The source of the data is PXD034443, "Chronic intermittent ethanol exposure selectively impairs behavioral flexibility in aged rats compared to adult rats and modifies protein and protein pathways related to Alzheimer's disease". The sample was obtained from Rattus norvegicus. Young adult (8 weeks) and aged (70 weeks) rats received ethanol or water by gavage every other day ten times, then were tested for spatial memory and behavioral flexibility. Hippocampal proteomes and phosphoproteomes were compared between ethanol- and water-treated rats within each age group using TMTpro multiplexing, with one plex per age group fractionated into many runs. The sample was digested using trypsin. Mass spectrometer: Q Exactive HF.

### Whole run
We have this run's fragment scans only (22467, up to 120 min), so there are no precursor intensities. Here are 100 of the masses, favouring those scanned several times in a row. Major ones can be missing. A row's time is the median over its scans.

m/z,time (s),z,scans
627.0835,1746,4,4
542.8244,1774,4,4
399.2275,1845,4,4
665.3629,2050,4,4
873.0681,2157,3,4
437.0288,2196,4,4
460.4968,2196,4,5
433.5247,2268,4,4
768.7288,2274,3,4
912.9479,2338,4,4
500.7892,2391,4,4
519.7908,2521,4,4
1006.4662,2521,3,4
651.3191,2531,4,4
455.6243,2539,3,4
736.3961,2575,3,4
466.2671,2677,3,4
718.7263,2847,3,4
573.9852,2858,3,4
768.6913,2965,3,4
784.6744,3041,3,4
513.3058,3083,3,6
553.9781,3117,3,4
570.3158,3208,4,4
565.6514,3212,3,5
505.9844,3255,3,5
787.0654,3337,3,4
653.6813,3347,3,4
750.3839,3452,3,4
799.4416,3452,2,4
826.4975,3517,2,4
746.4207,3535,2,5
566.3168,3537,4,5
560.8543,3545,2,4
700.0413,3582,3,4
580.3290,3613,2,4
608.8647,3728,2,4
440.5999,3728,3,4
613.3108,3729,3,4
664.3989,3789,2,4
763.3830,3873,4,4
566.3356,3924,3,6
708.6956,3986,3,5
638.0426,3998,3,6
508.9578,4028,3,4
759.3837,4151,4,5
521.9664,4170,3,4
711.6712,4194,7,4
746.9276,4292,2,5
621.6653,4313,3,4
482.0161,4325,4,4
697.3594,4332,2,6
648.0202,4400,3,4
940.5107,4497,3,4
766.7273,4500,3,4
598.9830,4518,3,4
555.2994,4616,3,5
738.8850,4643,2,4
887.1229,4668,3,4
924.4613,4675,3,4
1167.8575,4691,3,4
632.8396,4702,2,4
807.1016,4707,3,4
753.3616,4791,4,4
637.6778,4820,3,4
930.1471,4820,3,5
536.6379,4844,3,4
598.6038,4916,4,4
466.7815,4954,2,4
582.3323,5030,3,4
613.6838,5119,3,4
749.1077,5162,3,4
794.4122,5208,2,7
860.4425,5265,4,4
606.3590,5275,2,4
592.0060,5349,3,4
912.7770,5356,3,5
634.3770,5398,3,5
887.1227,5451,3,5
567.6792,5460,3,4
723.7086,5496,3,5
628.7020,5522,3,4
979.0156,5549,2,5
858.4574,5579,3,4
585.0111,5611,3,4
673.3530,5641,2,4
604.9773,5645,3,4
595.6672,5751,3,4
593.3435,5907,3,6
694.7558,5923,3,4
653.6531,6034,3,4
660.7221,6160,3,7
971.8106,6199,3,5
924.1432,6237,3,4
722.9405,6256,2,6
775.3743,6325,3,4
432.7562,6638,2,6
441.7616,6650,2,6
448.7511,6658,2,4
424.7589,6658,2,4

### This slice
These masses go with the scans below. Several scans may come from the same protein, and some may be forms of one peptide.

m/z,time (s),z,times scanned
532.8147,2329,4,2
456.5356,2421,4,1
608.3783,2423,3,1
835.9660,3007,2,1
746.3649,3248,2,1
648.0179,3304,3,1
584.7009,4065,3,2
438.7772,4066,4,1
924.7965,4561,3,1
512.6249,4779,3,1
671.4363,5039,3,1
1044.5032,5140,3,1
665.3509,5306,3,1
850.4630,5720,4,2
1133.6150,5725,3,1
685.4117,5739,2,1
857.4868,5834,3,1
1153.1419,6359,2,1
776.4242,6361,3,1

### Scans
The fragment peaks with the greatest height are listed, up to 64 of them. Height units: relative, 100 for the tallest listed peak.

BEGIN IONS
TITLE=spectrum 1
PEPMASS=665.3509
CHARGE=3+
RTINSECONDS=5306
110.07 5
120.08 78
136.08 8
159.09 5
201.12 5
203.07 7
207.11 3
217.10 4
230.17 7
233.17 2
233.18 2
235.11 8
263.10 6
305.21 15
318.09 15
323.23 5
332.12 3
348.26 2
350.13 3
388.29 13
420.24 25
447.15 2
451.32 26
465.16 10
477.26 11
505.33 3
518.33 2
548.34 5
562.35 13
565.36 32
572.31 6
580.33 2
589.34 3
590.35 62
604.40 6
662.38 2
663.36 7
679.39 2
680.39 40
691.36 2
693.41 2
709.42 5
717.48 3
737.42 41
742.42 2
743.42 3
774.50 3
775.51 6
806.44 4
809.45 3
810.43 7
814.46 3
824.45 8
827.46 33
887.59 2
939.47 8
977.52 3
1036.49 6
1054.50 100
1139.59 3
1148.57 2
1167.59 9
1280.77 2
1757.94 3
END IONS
Peaks accounted for: 120.08 immonium F; 203.07 internal-SD; 207.11 internal-FS-CO; 217.10 internal-FS-H2O; 235.11 internal-FS; 263.10 internal-FD; 305.21 whole tag; 318.09 internal-SDD; 332.12 internal-FSD-H2O; 350.13 internal-FSD; 420.24 b1; 451.32 y1; 465.16 internal-FSDD; 477.26 b2; 548.34 y2-NH3; 562.35 a3; 565.36 y2; 590.35 b3; 662.38 y3-H2O; 663.36 y3-NH3; 680.39 y3; 709.42 a4; 737.42 b4; 806.44 b5-H2O; 809.45 y4-H2O; 810.43 y4-NH3; 824.45 b5; 827.46 y4; 939.47 b6; 1036.49 b7-H2O; 1054.50 b7; 1139.59 a8; 1167.59 b8
Proposed peptides:
* [TMTpro]-N[Deamidated]GIFSDDIFDNK[TMTpro] [0.99]

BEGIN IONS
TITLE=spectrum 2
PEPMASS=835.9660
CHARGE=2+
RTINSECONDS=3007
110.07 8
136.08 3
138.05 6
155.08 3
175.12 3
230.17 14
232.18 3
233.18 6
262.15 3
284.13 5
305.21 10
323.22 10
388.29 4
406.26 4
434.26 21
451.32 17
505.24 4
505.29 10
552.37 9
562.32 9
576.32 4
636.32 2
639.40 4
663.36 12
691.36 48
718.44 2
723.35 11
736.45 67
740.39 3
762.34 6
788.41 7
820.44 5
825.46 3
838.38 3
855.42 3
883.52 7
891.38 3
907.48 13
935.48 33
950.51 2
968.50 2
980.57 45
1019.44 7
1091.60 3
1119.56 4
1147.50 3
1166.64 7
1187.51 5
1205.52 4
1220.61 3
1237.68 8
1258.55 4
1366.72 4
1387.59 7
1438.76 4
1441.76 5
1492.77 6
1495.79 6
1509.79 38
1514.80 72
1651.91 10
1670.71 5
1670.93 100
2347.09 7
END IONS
Peaks accounted for: 284.13 internal-GEP; 305.21 whole tag; 406.26 a1; 434.26 b1; 451.32 y1; 505.29 b2; 552.37 y2; 562.32 b3; 639.40 y3; 663.36 a4; 691.36 b4; 718.44 y4-H2O; 736.45 y4; 788.41 b5; 883.52 y5; 907.48 a6; 935.48 b6; 980.57 y6; 1091.60 y7-H2O; 1119.56 b8; 1166.64 y8; 1220.61 b9; 1237.68 y9; 1670.93 precursor
Proposed peptides:
* [TMTpro]-EAGEPFPSTK[TMTpro] [0.99]

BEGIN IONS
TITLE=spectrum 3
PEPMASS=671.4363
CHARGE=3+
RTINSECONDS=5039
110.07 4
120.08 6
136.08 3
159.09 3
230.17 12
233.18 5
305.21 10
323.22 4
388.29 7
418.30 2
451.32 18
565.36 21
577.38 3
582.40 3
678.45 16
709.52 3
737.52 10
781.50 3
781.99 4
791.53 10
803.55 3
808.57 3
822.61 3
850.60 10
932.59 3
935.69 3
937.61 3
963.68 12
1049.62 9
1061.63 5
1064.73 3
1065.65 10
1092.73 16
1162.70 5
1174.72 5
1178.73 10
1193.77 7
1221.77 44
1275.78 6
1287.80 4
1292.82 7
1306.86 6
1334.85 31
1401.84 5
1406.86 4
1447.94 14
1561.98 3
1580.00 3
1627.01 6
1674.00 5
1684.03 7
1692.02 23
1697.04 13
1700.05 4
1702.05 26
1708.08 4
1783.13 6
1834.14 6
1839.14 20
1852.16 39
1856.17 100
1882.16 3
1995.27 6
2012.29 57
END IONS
Peaks accounted for: 305.21 whole tag; 451.32 y1; 565.36 y2; 678.45 y3; 709.52 a1; 737.52 b1; 781.50 b8++; 791.53 y4; 822.61 a2; 850.60 b2; 935.69 a3; 963.68 b3; 1049.62 y6; 1064.73 a4; 1092.73 b4; 1162.70 y7; 1193.77 a5; 1221.77 b5; 1275.78 y8; 1306.86 a6; 1334.85 b6; 1447.94 b7; 1561.98 b8; 2012.29 precursor
Proposed peptides:
* [TMTpro]-K[TMTpro]LLEELLNK[TMTpro] [0.99]

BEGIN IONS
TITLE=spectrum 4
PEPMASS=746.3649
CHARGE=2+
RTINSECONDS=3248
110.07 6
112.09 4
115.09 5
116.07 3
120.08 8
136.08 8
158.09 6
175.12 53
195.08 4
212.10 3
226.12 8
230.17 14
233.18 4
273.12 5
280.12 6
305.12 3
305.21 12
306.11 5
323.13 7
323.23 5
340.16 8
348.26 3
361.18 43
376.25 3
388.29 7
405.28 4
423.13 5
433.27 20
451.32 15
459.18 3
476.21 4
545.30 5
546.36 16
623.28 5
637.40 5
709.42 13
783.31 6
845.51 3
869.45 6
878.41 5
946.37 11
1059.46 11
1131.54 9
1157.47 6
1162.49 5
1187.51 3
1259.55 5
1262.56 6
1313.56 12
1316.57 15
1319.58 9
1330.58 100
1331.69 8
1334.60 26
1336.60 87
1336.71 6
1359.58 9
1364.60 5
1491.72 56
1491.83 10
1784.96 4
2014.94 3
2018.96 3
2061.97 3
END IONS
Peaks accounted for: 112.09 immonium R-NH3; 120.08 immonium F; 136.08 immonium Y; 158.09 y1-NH3; 175.12 y1; 273.12 y2-NH3; 305.21 whole tag; 361.18 y3; 405.28 a1; 423.13 internal-C[Carbamidomethyl]FD; 433.27 b1; 459.18 y4-NH3; 476.21 y4; 546.36 b2; 623.28 y5; 709.42 b3; 783.31 y6; 869.45 b4; 946.37 y7; 1059.46 y8; 1131.54 b6; 1491.72 precursor
Proposed peptides:
* [TMTpro]-QIYC[Carbamidomethyl]FDADR [0.99]

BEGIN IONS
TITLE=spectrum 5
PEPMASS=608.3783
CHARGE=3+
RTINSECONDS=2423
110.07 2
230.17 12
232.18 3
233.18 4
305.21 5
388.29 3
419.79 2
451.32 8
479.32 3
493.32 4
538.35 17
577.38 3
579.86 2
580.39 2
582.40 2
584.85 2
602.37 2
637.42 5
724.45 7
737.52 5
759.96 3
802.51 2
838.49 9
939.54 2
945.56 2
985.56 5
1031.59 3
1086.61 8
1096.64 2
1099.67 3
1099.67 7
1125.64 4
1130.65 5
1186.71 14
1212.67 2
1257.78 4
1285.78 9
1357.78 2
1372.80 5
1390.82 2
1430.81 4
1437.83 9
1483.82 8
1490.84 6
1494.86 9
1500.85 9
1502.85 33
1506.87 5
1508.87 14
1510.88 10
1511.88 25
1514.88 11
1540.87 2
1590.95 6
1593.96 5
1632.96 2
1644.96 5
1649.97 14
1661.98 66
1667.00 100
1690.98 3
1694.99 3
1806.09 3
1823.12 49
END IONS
Peaks accounted for: 305.21 whole tag; 419.79 b2++; 451.32 y1; 493.32 b3++; 538.35 y2; 584.85 b5-H2O++; 602.37 precursor-H2O+++; 637.42 y3; 724.45 y4; 737.52 b1; 838.49 y5; 985.56 y6; 1086.61 y7; 1099.67 b4; 1186.71 b5; 1257.78 a6; 1285.78 b6; 1372.80 b7; 1823.12 precursor
Proposed peptides:
* [TMTpro]-K[TMTpro]TFNSVSK[TMTpro] [0.99]

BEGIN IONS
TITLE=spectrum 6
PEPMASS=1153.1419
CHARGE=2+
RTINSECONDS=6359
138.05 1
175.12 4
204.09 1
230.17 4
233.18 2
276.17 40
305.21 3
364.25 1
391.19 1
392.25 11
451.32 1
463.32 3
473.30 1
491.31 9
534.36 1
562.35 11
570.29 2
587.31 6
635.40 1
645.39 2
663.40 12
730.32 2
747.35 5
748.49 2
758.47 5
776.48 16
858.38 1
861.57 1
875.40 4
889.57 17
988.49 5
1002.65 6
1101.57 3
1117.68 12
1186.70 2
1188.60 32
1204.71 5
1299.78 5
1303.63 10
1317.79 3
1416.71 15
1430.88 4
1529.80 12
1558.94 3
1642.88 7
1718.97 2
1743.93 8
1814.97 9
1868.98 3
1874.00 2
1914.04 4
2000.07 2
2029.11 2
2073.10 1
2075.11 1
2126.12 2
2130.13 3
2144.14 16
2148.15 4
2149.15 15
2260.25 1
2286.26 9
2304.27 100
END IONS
Peaks accounted for: 175.12 y1; 276.17 y2; 305.21 whole tag; 364.25 a1; 391.19 y3; 392.25 b1; 463.32 a2; 473.30 b2-H2O; 491.31 b2; 534.36 a3; 562.35 b3; 570.29 y5-NH3; 587.31 y5; 635.40 a4; 645.39 b4-H2O; 663.40 b4; 730.32 y6-NH3; 747.35 y6; 748.49 a5; 758.47 b5-H2O; 776.48 b5; 858.38 y7-NH3; 861.57 a6; 875.40 y7; 889.57 b6; 988.49 y8; 1002.65 b7; 1101.57 y9; 1117.68 b8; 1186.70 b9-H2O; 1188.60 y10; 1204.71 b9; 1299.78 b10-H2O; 1303.63 y11; 1317.79 b10; 1416.71 y12; 1430.88 b11; 1529.80 y13; 1558.94 b12; 1642.88 y14; 1718.97 b13; 1743.93 y15; 1814.97 y16; 1914.04 y17
Proposed peptides:
* [TMTpro]-SVATLILDSLLQC[Carbamidomethyl]PVDTR [0.99]

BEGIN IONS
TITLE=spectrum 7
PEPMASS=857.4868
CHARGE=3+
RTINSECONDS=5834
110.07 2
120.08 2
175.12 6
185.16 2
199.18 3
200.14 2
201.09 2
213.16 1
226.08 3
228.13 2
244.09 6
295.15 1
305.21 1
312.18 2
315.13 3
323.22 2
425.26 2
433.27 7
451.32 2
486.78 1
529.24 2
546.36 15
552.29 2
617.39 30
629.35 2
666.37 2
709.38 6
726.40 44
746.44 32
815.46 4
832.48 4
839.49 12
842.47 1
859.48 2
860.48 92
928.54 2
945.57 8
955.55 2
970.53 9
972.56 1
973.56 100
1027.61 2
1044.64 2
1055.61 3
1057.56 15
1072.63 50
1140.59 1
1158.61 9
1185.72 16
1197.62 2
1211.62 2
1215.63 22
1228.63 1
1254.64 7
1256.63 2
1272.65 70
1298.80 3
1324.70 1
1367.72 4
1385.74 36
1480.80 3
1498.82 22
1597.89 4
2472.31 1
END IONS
Peaks accounted for: 110.07 immonium H; 120.08 immonium F; 175.12 y1; 185.16 internal-LV-CO; 200.14 internal-NL-CO; 201.09 internal-AE; 213.16 internal-LV; 226.08 internal-EN-H2O; 228.13 internal-NL; 244.09 internal-EN; 295.15 y2-NH3; 305.21 whole tag; 312.18 y2; 315.13 internal-AEN; 425.26 y3; 433.27 b1; 546.36 b2; 552.29 internal-PGFLH; 617.39 b3; 629.35 y5; 709.38 y6-NH3; 726.40 y6; 746.44 b4; 832.48 a5; 839.49 y7; 842.47 b5-H2O; 860.48 b5; 945.57 a6; 955.55 b6-H2O; 970.53 y8; 973.56 b6; 1044.64 a7; 1055.61 b7-NH3; 1057.56 y9; 1072.63 b7; 1140.59 y10-H2O; 1158.61 y10; 1185.72 b8; 1197.62 y11-H2O; 1215.63 y11; 1254.64 y12-H2O; 1272.65 y12; 1298.80 b9; 1367.72 y13-H2O; 1385.74 y13; 1480.80 y14-H2O; 1498.82 y14; 1597.89 y15
Proposed peptides:
* [TMTpro]-QLAENLVIIGGTSMLPGFLHR [0.99]

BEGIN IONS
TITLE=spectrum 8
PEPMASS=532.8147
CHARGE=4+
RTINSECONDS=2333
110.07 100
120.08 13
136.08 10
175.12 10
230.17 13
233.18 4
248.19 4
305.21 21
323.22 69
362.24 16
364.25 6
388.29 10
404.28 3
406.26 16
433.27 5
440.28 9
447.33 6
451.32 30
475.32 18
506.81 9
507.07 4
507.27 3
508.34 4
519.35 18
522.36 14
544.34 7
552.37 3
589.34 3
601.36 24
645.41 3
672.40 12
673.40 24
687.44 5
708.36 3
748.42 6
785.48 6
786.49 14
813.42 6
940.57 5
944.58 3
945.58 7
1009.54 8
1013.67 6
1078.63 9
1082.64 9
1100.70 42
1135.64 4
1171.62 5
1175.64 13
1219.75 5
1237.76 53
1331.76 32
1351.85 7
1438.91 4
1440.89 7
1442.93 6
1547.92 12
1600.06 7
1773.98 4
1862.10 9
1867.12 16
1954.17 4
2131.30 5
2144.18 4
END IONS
Peaks accounted for: no assignments
Proposed peptides: no peptide assigned

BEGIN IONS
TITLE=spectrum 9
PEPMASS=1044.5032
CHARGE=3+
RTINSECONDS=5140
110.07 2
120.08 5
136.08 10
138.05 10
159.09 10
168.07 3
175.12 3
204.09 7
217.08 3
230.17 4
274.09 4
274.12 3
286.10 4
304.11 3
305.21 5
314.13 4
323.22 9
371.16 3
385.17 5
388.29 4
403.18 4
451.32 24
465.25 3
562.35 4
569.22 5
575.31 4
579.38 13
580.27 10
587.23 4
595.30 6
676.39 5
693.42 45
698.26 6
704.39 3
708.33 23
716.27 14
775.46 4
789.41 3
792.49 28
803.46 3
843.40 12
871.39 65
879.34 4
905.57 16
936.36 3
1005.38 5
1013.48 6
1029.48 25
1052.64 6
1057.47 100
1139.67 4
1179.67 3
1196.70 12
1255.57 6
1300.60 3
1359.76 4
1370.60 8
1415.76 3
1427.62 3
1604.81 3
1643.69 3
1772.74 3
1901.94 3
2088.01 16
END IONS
Peaks accounted for: 120.08 immonium F; 136.08 immonium Y; 159.09 immonium W; 217.08 internal-TD; 305.21 whole tag; 314.13 internal-PTD; 371.16 internal-PTDG; 451.32 y1; 465.25 b1; 562.35 y2-NH3; 579.38 y2; 580.27 b2; 587.23 internal-PTDGSE; 676.39 y3-NH3; 693.42 y3; 708.33 b3; 775.46 y4-NH3; 792.49 y4; 843.40 a4; 871.39 b4; 905.57 y5; 1029.48 a5; 1052.64 y6; 1057.47 b5; 1139.67 y7; 1179.67 y8-NH3; 1196.70 y8; 1255.57 b7; 1359.76 y9; 1370.60 b8; 1427.62 b9; 1643.69 b11; 1772.74 b12
Proposed peptides:
* [TMTpro]-C[Carbamidomethyl]DQYWPTDGSEEYGSFLVNQK[TMTpro] [0.99]

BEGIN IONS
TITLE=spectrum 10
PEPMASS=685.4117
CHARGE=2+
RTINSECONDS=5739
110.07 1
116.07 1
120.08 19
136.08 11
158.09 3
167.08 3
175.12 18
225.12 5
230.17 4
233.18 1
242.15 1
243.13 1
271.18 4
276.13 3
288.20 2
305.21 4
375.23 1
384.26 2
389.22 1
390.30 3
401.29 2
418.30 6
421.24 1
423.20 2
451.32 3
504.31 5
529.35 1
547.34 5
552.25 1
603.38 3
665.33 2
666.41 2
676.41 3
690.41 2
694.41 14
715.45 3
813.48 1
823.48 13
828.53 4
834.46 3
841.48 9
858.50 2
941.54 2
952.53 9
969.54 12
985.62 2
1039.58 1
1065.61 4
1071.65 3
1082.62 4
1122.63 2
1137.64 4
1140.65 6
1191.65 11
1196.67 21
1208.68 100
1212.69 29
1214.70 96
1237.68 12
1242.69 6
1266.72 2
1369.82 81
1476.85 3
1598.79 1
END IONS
Peaks accounted for: 120.08 immonium F; 158.09 y1-NH3; 175.12 y1; 271.18 y2-NH3; 288.20 y2; 305.21 whole tag; 384.26 y3-NH3; 389.22 internal-FQL; 390.30 a1; 401.29 y3; 418.30 b1; 423.20 internal-FFQ; 529.35 y4; 547.34 b2; 552.25 internal-EFFQ; 666.41 a3; 676.41 y5; 694.41 b3; 813.48 a4; 823.48 y6; 841.48 b4; 941.54 a5; 952.53 y7; 969.54 b5; 1082.62 b6; 1369.82 precursor
Proposed peptides:
* [TMTpro]-IEFFQLLR [0.99]

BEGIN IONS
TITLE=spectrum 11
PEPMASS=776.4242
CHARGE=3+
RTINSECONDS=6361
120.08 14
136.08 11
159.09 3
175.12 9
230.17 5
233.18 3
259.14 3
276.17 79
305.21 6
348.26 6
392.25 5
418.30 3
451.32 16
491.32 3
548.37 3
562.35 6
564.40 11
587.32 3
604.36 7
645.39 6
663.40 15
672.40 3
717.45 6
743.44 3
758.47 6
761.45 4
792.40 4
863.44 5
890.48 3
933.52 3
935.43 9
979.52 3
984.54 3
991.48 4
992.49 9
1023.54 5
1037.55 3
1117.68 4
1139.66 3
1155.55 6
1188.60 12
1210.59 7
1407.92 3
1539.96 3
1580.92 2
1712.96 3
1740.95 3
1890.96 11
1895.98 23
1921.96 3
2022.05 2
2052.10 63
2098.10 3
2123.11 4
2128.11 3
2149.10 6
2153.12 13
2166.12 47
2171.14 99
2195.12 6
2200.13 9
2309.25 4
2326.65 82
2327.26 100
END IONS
Relative to scan 6, this peptide measures about 21.98 Da heavier. The peaks in common include scan 6's b1, b2, b3, b4, y1, y2, y5 and y10. Moved by the same mass: that scan's b8 to 1139.66, b12 to 1580.92, b13 to 1740.95.
Peaks accounted for: 175.12 y1; 259.14 y2-NH3; 276.17 y2; 305.21 whole tag; 392.25 b1; 491.32 b2; 562.35 b3; 587.32 y5; 645.39 b4-H2O; 663.40 b4; 758.47 b5-H2O; 1139.66 b8; 1188.60 y10; 1580.92 b12; 1712.96 a13; 1740.95 b13; 2052.10 b16; 2327.26 precursor
Proposed peptides:
* [TMTpro]-SVATLILDSLLQC[Carbamidomethyl]PVDTR and a sodium ion in place of a proton (+21.982 Da), position not fixed by the fragments [0.90]

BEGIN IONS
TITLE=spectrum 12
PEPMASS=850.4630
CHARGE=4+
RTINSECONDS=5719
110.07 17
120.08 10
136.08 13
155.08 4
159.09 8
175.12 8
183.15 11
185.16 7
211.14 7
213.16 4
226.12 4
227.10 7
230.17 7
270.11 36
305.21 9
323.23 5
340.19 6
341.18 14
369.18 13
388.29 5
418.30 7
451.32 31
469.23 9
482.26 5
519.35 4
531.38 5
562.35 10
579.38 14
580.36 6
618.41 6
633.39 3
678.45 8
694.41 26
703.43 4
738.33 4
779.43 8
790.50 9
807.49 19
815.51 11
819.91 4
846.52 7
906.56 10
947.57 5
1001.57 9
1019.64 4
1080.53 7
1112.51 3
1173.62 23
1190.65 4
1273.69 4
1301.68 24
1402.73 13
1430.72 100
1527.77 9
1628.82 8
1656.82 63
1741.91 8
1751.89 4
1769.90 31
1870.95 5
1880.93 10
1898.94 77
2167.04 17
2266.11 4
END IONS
Peaks accounted for: 110.07 immonium H; 120.08 immonium F; 155.08 internal-PG; 185.16 internal-VI-CO; 213.16 internal-VI; 227.10 internal-EP; 270.11 internal-PGD; 305.21 whole tag; 340.19 internal-PEL; 369.18 internal-PGDV; 418.30 b1; 451.32 y1; 469.23 internal-EPEL; 482.26 internal-PGDVI; 531.38 b2; 562.35 y2-NH3; 579.38 y2; 678.45 b3; 694.41 y3; 807.49 y4; 815.51 b4; 819.91 b12-H2O++; 906.56 y5; 1001.57 b6; 1019.64 y6; 1173.62 b8; 1273.69 a9; 1301.68 b9; 1402.73 a10; 1430.72 b10; 1527.77 b11; 1628.82 a12; 1656.82 b12; 1741.91 a13; 1751.89 b13-H2O; 1769.90 b13; 1870.95 a14; 1880.93 b14-H2O; 1898.94 b14
Proposed peptides:
* [TMTpro]-ILFHGEGDQEPELEPGDVIIVLDQK[TMTpro] [0.99]

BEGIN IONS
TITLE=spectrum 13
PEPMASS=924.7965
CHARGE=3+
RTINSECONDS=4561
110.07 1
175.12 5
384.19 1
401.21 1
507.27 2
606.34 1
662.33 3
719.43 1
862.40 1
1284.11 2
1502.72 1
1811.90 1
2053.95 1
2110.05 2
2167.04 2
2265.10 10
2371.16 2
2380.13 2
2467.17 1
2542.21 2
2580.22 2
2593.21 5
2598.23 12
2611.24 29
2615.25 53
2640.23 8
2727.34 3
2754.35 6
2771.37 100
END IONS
Peaks accounted for: no assignments
Proposed peptides: no peptide assigned

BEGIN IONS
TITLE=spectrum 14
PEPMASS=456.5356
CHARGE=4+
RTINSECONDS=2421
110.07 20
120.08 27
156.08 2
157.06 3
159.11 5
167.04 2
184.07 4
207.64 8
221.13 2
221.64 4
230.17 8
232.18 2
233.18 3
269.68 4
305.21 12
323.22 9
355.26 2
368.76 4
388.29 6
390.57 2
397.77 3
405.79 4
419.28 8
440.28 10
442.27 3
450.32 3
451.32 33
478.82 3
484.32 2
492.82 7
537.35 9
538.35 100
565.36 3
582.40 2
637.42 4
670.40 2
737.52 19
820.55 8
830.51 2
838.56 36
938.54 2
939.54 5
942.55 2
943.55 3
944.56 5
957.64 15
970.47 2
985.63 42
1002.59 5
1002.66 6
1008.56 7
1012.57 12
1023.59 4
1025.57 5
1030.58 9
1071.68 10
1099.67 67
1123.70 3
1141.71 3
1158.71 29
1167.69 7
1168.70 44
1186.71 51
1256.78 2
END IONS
The same neutral mass as scan 5, in a different charge state and at about the same time. Shared peaks include that scan's b1, b4, b5, y1, y2 and y3.
Peaks accounted for: 120.08 immonium F; 269.68 y2++; 305.21 whole tag; 451.32 y1; 484.32 b3-H2O++; 538.35 y2; 637.42 y3; 737.52 b1; 820.55 b2-H2O; 838.56 b2; 957.64 a3; 985.63 b3; 1071.68 a4; 1099.67 b4; 1158.71 a5; 1168.70 b5-H2O; 1186.71 b5
Proposed peptides:
* [TMTpro]-K[TMTpro]TFNSVSK[TMTpro] [0.99]

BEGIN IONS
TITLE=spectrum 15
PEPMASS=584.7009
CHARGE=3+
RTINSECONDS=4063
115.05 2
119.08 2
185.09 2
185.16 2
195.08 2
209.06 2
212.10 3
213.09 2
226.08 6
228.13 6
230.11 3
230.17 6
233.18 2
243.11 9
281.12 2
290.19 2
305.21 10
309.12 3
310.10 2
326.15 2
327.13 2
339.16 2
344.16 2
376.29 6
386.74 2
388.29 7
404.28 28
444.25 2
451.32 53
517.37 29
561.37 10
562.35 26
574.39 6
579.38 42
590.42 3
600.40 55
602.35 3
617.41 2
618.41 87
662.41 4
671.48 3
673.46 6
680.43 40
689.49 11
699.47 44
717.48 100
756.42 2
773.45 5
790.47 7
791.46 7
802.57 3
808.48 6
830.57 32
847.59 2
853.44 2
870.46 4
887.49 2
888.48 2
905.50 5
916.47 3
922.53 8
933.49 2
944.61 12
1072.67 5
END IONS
Peaks accounted for: 212.10 internal-QT-H2O; 228.13 internal-IN; 230.11 internal-QT; 243.11 internal-NQ; 290.19 y2++; 305.21 whole tag; 326.15 internal-NQT-H2O; 344.16 internal-NQT; 376.29 a1; 404.28 b1; 451.32 y1; 517.37 b2; 561.37 y2-H2O; 562.35 y2-NH3; 579.38 y2; 590.42 a3; 600.40 b3-H2O; 618.41 b3; 662.41 y3-H2O; 680.43 y3; 689.49 a4; 699.47 b4-H2O; 717.48 b4; 790.47 y4-H2O; 791.46 y4-NH3; 802.57 a5; 808.48 y4; 830.57 b5; 905.50 y5-NH3; 922.53 y5; 944.61 b6; 1072.67 b7
Proposed peptides:
* [TMTpro]-VLTVINQTQK[TMTpro] [0.99]

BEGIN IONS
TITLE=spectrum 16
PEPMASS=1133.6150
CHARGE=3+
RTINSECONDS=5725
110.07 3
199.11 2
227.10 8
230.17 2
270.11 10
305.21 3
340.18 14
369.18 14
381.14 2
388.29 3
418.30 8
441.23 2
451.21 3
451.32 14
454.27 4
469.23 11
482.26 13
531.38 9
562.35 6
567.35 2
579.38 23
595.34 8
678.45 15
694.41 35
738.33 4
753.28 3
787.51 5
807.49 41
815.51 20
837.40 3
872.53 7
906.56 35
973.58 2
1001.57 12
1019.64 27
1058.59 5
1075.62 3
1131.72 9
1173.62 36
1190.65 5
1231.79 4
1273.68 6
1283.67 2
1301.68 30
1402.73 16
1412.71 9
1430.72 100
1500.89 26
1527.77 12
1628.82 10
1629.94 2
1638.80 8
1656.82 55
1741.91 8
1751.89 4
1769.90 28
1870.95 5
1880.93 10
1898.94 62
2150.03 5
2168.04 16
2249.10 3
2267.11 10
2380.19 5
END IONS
The same neutral mass as scan 12, at another charge and at about the same time. The peaks in common include scan 12's b13, b14, y1, y2, y3, y4, y5 and y6.
Peaks accounted for: 110.07 immonium H; 199.11 internal-EP-CO; 227.10 internal-EP; 270.11 internal-PGD; 305.21 whole tag; 369.18 internal-PGDV; 418.30 b1; 451.32 y1; 469.23 internal-EPEL; 482.26 internal-PGDVI; 531.38 b2; 562.35 y2-NH3; 579.38 y2; 595.34 internal-PGDVII; 678.45 b3; 694.41 y3; 787.51 a4; 807.49 y4; 815.51 b4; 872.53 b5; 906.56 y5; 973.58 a6; 1001.57 b6; 1019.64 y6; 1058.59 b7; 1173.62 b8; 1231.79 y8; 1273.68 a9; 1283.67 b9-H2O; 1301.68 b9; 1402.73 a10; 1412.71 b10-H2O; 1430.72 b10; 1500.89 y11; 1527.77 b11; 1628.82 a12; 1629.94 y12; 1638.80 b12-H2O; 1656.82 b12; 1741.91 a13; 1751.89 b13-H2O; 1769.90 b13; 1870.95 a14; 1880.93 b14-H2O; 1898.94 b14; 2150.03 b17-H2O; 2168.04 b17; 2249.10 b18-H2O; 2267.11 b18; 2380.19 b19
Proposed peptides:
* [TMTpro]-ILFHGEGDQEPELEPGDVIIVLDQK[TMTpro] [0.99]

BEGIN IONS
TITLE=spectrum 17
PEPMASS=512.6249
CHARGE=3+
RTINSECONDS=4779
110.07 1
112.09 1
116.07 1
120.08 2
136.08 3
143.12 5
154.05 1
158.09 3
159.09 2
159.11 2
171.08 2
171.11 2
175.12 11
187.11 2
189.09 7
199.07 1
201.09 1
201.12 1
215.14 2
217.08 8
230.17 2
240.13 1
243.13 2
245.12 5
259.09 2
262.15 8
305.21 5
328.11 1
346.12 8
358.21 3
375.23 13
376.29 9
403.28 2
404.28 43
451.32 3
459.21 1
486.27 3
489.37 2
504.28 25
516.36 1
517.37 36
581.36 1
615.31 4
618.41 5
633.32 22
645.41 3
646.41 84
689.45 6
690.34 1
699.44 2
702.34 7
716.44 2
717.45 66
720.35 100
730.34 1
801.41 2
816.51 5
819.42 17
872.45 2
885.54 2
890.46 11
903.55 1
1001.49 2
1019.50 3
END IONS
Peaks accounted for: 112.09 immonium R-NH3; 143.12 internal-AV-CO; 158.09 y1-NH3; 159.11 internal-VS-CO; 171.11 internal-AV; 175.12 y1; 187.11 internal-VS; 189.09 internal-SE-CO; 199.07 internal-SE-H2O; 201.09 internal-EA; 201.12 internal-LS; 215.14 internal-IE-CO; 217.08 internal-SE; 243.13 internal-IE; 245.12 y2-NH3; 259.09 internal-EE; 262.15 y2; 305.21 whole tag; 328.11 internal-SEE-H2O; 346.12 internal-SEE; 358.21 y3-NH3; 375.23 y3; 376.29 a1; 404.28 b1; 459.21 internal-SEEL; 486.27 y4-H2O; 489.37 a2; 504.28 y4; 517.37 b2; 615.31 y5-H2O; 618.41 a3; 633.32 y5; 646.41 b3; 689.45 a4; 699.44 b4-H2O; 702.34 y6-H2O; 717.45 b4; 720.35 y6; 801.41 y7-H2O; 816.51 b5; 819.42 y7; 872.45 y8-H2O; 885.54 b6-H2O; 890.46 y8; 903.55 b6; 1001.49 y9-H2O; 1019.50 y9
Proposed peptides:
* [TMTpro]-VIEAVSEELSR [0.99]

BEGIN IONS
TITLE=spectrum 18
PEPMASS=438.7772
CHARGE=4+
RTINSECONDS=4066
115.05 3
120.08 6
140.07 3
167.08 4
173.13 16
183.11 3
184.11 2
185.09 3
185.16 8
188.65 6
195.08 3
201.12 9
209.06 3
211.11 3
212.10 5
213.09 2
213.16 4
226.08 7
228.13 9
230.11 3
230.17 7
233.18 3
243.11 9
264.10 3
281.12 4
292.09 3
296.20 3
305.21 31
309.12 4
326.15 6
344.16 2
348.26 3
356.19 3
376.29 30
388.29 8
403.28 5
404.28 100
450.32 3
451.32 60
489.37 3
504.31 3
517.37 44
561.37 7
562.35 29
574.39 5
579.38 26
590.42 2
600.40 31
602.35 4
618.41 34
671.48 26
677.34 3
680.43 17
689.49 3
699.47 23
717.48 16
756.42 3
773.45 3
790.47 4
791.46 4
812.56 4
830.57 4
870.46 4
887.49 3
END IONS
Same neutral mass as scan 15, in a different charge state and at about the same time. Shared peaks include that scan's b1, b2, b3, b4, b5, y1, y2 and y3.
Peaks accounted for: 173.13 internal-TV-CO; 183.11 internal-TV-H2O; 185.16 internal-VI-CO; 201.12 internal-TV; 212.10 internal-QT-H2O; 213.16 internal-VI; 228.13 internal-IN; 230.11 internal-QT; 243.11 internal-NQ; 305.21 whole tag; 326.15 internal-NQT-H2O; 344.16 internal-NQT; 356.19 internal-INQ; 376.29 a1; 404.28 b1; 451.32 y1; 489.37 a2; 517.37 b2; 561.37 y2-H2O; 562.35 y2-NH3; 579.38 y2; 590.42 a3; 600.40 b3-H2O; 618.41 b3; 680.43 y3; 689.49 a4; 699.47 b4-H2O; 717.48 b4; 790.47 y4-H2O; 791.46 y4-NH3; 812.56 b5-H2O; 830.57 b5
Proposed peptides:
* [TMTpro]-VLTVINQTQK[TMTpro] [0.99]

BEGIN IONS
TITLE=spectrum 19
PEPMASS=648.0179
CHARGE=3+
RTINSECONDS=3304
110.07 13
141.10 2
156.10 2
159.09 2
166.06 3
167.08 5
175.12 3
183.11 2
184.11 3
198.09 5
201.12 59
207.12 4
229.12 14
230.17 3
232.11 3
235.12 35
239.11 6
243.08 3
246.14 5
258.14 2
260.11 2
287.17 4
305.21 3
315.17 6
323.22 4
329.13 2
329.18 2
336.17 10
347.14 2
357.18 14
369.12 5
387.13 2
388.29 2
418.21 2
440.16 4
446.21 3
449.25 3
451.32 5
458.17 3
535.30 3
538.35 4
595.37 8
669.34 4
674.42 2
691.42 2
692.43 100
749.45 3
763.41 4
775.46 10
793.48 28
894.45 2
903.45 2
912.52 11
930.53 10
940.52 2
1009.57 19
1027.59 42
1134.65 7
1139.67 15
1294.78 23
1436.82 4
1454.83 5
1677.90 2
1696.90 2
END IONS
Peaks accounted for: 110.07 immonium H; 201.12 a2; 207.12 internal-PH-CO; 229.12 b2; 232.11 internal-QM-CO; 235.12 internal-PH; 239.11 internal-HT; 258.14 internal-SAV; 260.11 internal-QM; 305.21 whole tag; 315.17 internal-GSAV; 329.18 a3; 336.17 internal-PHT; 347.14 internal-MGSA; 357.18 b3; 449.25 internal-LPHT; 451.32 y1; 538.35 y2; 595.37 y3; 674.42 y4-H2O; 692.43 y4; 775.46 y5-H2O; 793.48 y5; 912.52 y6-H2O; 930.53 y6; 1009.57 y7-H2O; 1027.59 y7; 1436.82 y12-H2O; 1454.83 y12; 1696.90 y14-NH3
Proposed peptides:
* DIQMGSAVLPHTPGSK[TMTpro] [0.99]

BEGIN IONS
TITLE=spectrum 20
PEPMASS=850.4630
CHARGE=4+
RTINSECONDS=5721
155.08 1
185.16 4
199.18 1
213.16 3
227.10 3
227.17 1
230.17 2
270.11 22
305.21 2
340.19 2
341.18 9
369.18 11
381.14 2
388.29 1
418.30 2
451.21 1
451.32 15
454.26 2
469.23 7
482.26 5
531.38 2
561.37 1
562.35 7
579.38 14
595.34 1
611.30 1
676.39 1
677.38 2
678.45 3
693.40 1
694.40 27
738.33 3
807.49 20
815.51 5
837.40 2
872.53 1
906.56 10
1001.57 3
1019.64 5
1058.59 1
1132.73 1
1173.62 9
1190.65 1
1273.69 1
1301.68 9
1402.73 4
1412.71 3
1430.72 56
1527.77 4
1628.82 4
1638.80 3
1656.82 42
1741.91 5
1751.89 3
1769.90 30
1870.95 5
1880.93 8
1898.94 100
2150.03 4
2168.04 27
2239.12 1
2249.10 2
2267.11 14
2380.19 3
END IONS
The same precursor as scan 12 and at about the same time. Recurring here: that scan's b13, b14, y1, y2, y3, y4, y5 and y6.
Peaks accounted for: 155.08 internal-PG; 185.16 internal-VI-CO; 199.18 internal-II-CO; 213.16 internal-VI; 227.10 internal-EP; 227.17 internal-II; 270.11 internal-PGD; 305.21 whole tag; 340.19 internal-PEL; 369.18 internal-PGDV; 418.30 b1; 451.32 y1; 469.23 internal-EPEL; 482.26 internal-PGDVI; 531.38 b2; 561.37 y2-H2O; 562.35 y2-NH3; 579.38 y2; 595.34 internal-PGDVII; 676.39 y3-H2O; 677.38 y3-NH3; 678.45 b3; 694.40 y3; 807.49 y4; 815.51 b4; 872.53 b5; 906.56 y5; 1001.57 b6; 1019.64 y6; 1058.59 b7; 1132.73 y7; 1173.62 b8; 1273.69 a9; 1301.68 b9; 1402.73 a10; 1412.71 b10-H2O; 1430.72 b10; 1527.77 b11; 1628.82 a12; 1638.80 b12-H2O; 1656.82 b12; 1741.91 a13; 1751.89 b13-H2O; 1769.90 b13; 1870.95 a14; 1880.93 b14-H2O; 1898.94 b14; 2150.03 b17-H2O; 2168.04 b17; 2239.12 a18; 2249.10 b18-H2O; 2267.11 b18; 2380.19 b19
Proposed peptides:
* [TMTpro]-ILFHGEGDQEPELEPGDVIIVLDQK[TMTpro] [0.99]

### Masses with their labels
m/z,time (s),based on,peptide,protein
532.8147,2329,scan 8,unknown,-
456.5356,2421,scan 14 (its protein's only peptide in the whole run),[TMTpro]-K[TMTpro]TFNSVSK[TMTpro],Gabra1 (or a close relative) (rests on one peptide)
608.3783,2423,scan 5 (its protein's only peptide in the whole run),[TMTpro]-K[TMTpro]TFNSVSK[TMTpro],Gabra1 (or a close relative) (rests on one peptide)
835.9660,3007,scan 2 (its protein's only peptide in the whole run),[TMTpro]-EAGEPFPSTK[TMTpro],Aatk (rests on one peptide)
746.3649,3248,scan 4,[TMTpro]-QIYC[Carbamidomethyl]FDADR,Ptprz1
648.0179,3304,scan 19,DIQMGSAVLPHTPGSK[TMTpro],Ptprz1
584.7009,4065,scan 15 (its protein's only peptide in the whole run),[TMTpro]-VLTVINQTQK[TMTpro],Rpl35 (rests on one peptide)
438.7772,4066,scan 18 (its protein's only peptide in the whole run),[TMTpro]-VLTVINQTQK[TMTpro],Rpl35 (rests on one peptide)
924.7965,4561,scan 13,unknown,-
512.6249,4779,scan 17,[TMTpro]-VIEAVSEELSR,Exoc2
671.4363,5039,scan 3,[TMTpro]-K[TMTpro]LLEELLNK[TMTpro],Exoc2
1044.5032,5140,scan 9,[TMTpro]-C[Carbamidomethyl]DQYWPTDGSEEYGSFLVNQK[TMTpro],Ptprz1
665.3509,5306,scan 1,[TMTpro]-N[Deamidated]GIFSDDIFDNK[TMTpro],Eif2ak2
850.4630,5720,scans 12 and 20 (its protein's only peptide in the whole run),[TMTpro]-ILFHGEGDQEPELEPGDVIIVLDQK[TMTpro],Dnaja4 (rests on one peptide)
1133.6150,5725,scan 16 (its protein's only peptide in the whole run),[TMTpro]-ILFHGEGDQEPELEPGDVIIVLDQK[TMTpro],Dnaja4 (rests on one peptide)
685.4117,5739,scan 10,[TMTpro]-IEFFQLLR,Eif2ak2
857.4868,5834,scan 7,[TMTpro]-QLAENLVIIGGTSMLPGFLHR,Actr10
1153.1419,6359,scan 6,[TMTpro]-SVATLILDSLLQC[Carbamidomethyl]PVDTR,Actr10
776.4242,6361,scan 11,[TMTpro]-SVATLILDSLLQC[Carbamidomethyl]PVDTR with a sodium ion in place of a proton (+21.982 Da); the site is not settled,Actr10

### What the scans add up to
- Scans 1 and 10: 2 peptides of Interferon-induced, double-stranded RNA-activated protein kinase (Eif2ak2, Q63184). These scans cover residues 453-472 of its 513 residues.
- Scans 3 and 17: 2 peptides of Exocyst complex component 2 (Exoc2, O54921). These scans cover residues 828-838 and 894-902 of its 924 residues.
- Scans 4, 9 and 19: 3 peptides of Receptor-type tyrosine-protein phosphatase zeta (Ptprz1, Q62656). These scans cover residues 154-162, 1524-1539 and 1838-1858 of its 2316 residues.
- Scans 6, 7 and 11: 2 peptides of Actin related protein 10 (Actr10, A0A8I6A8R4). These scans cover residues 341-358 and 360-380 of its 479 residues.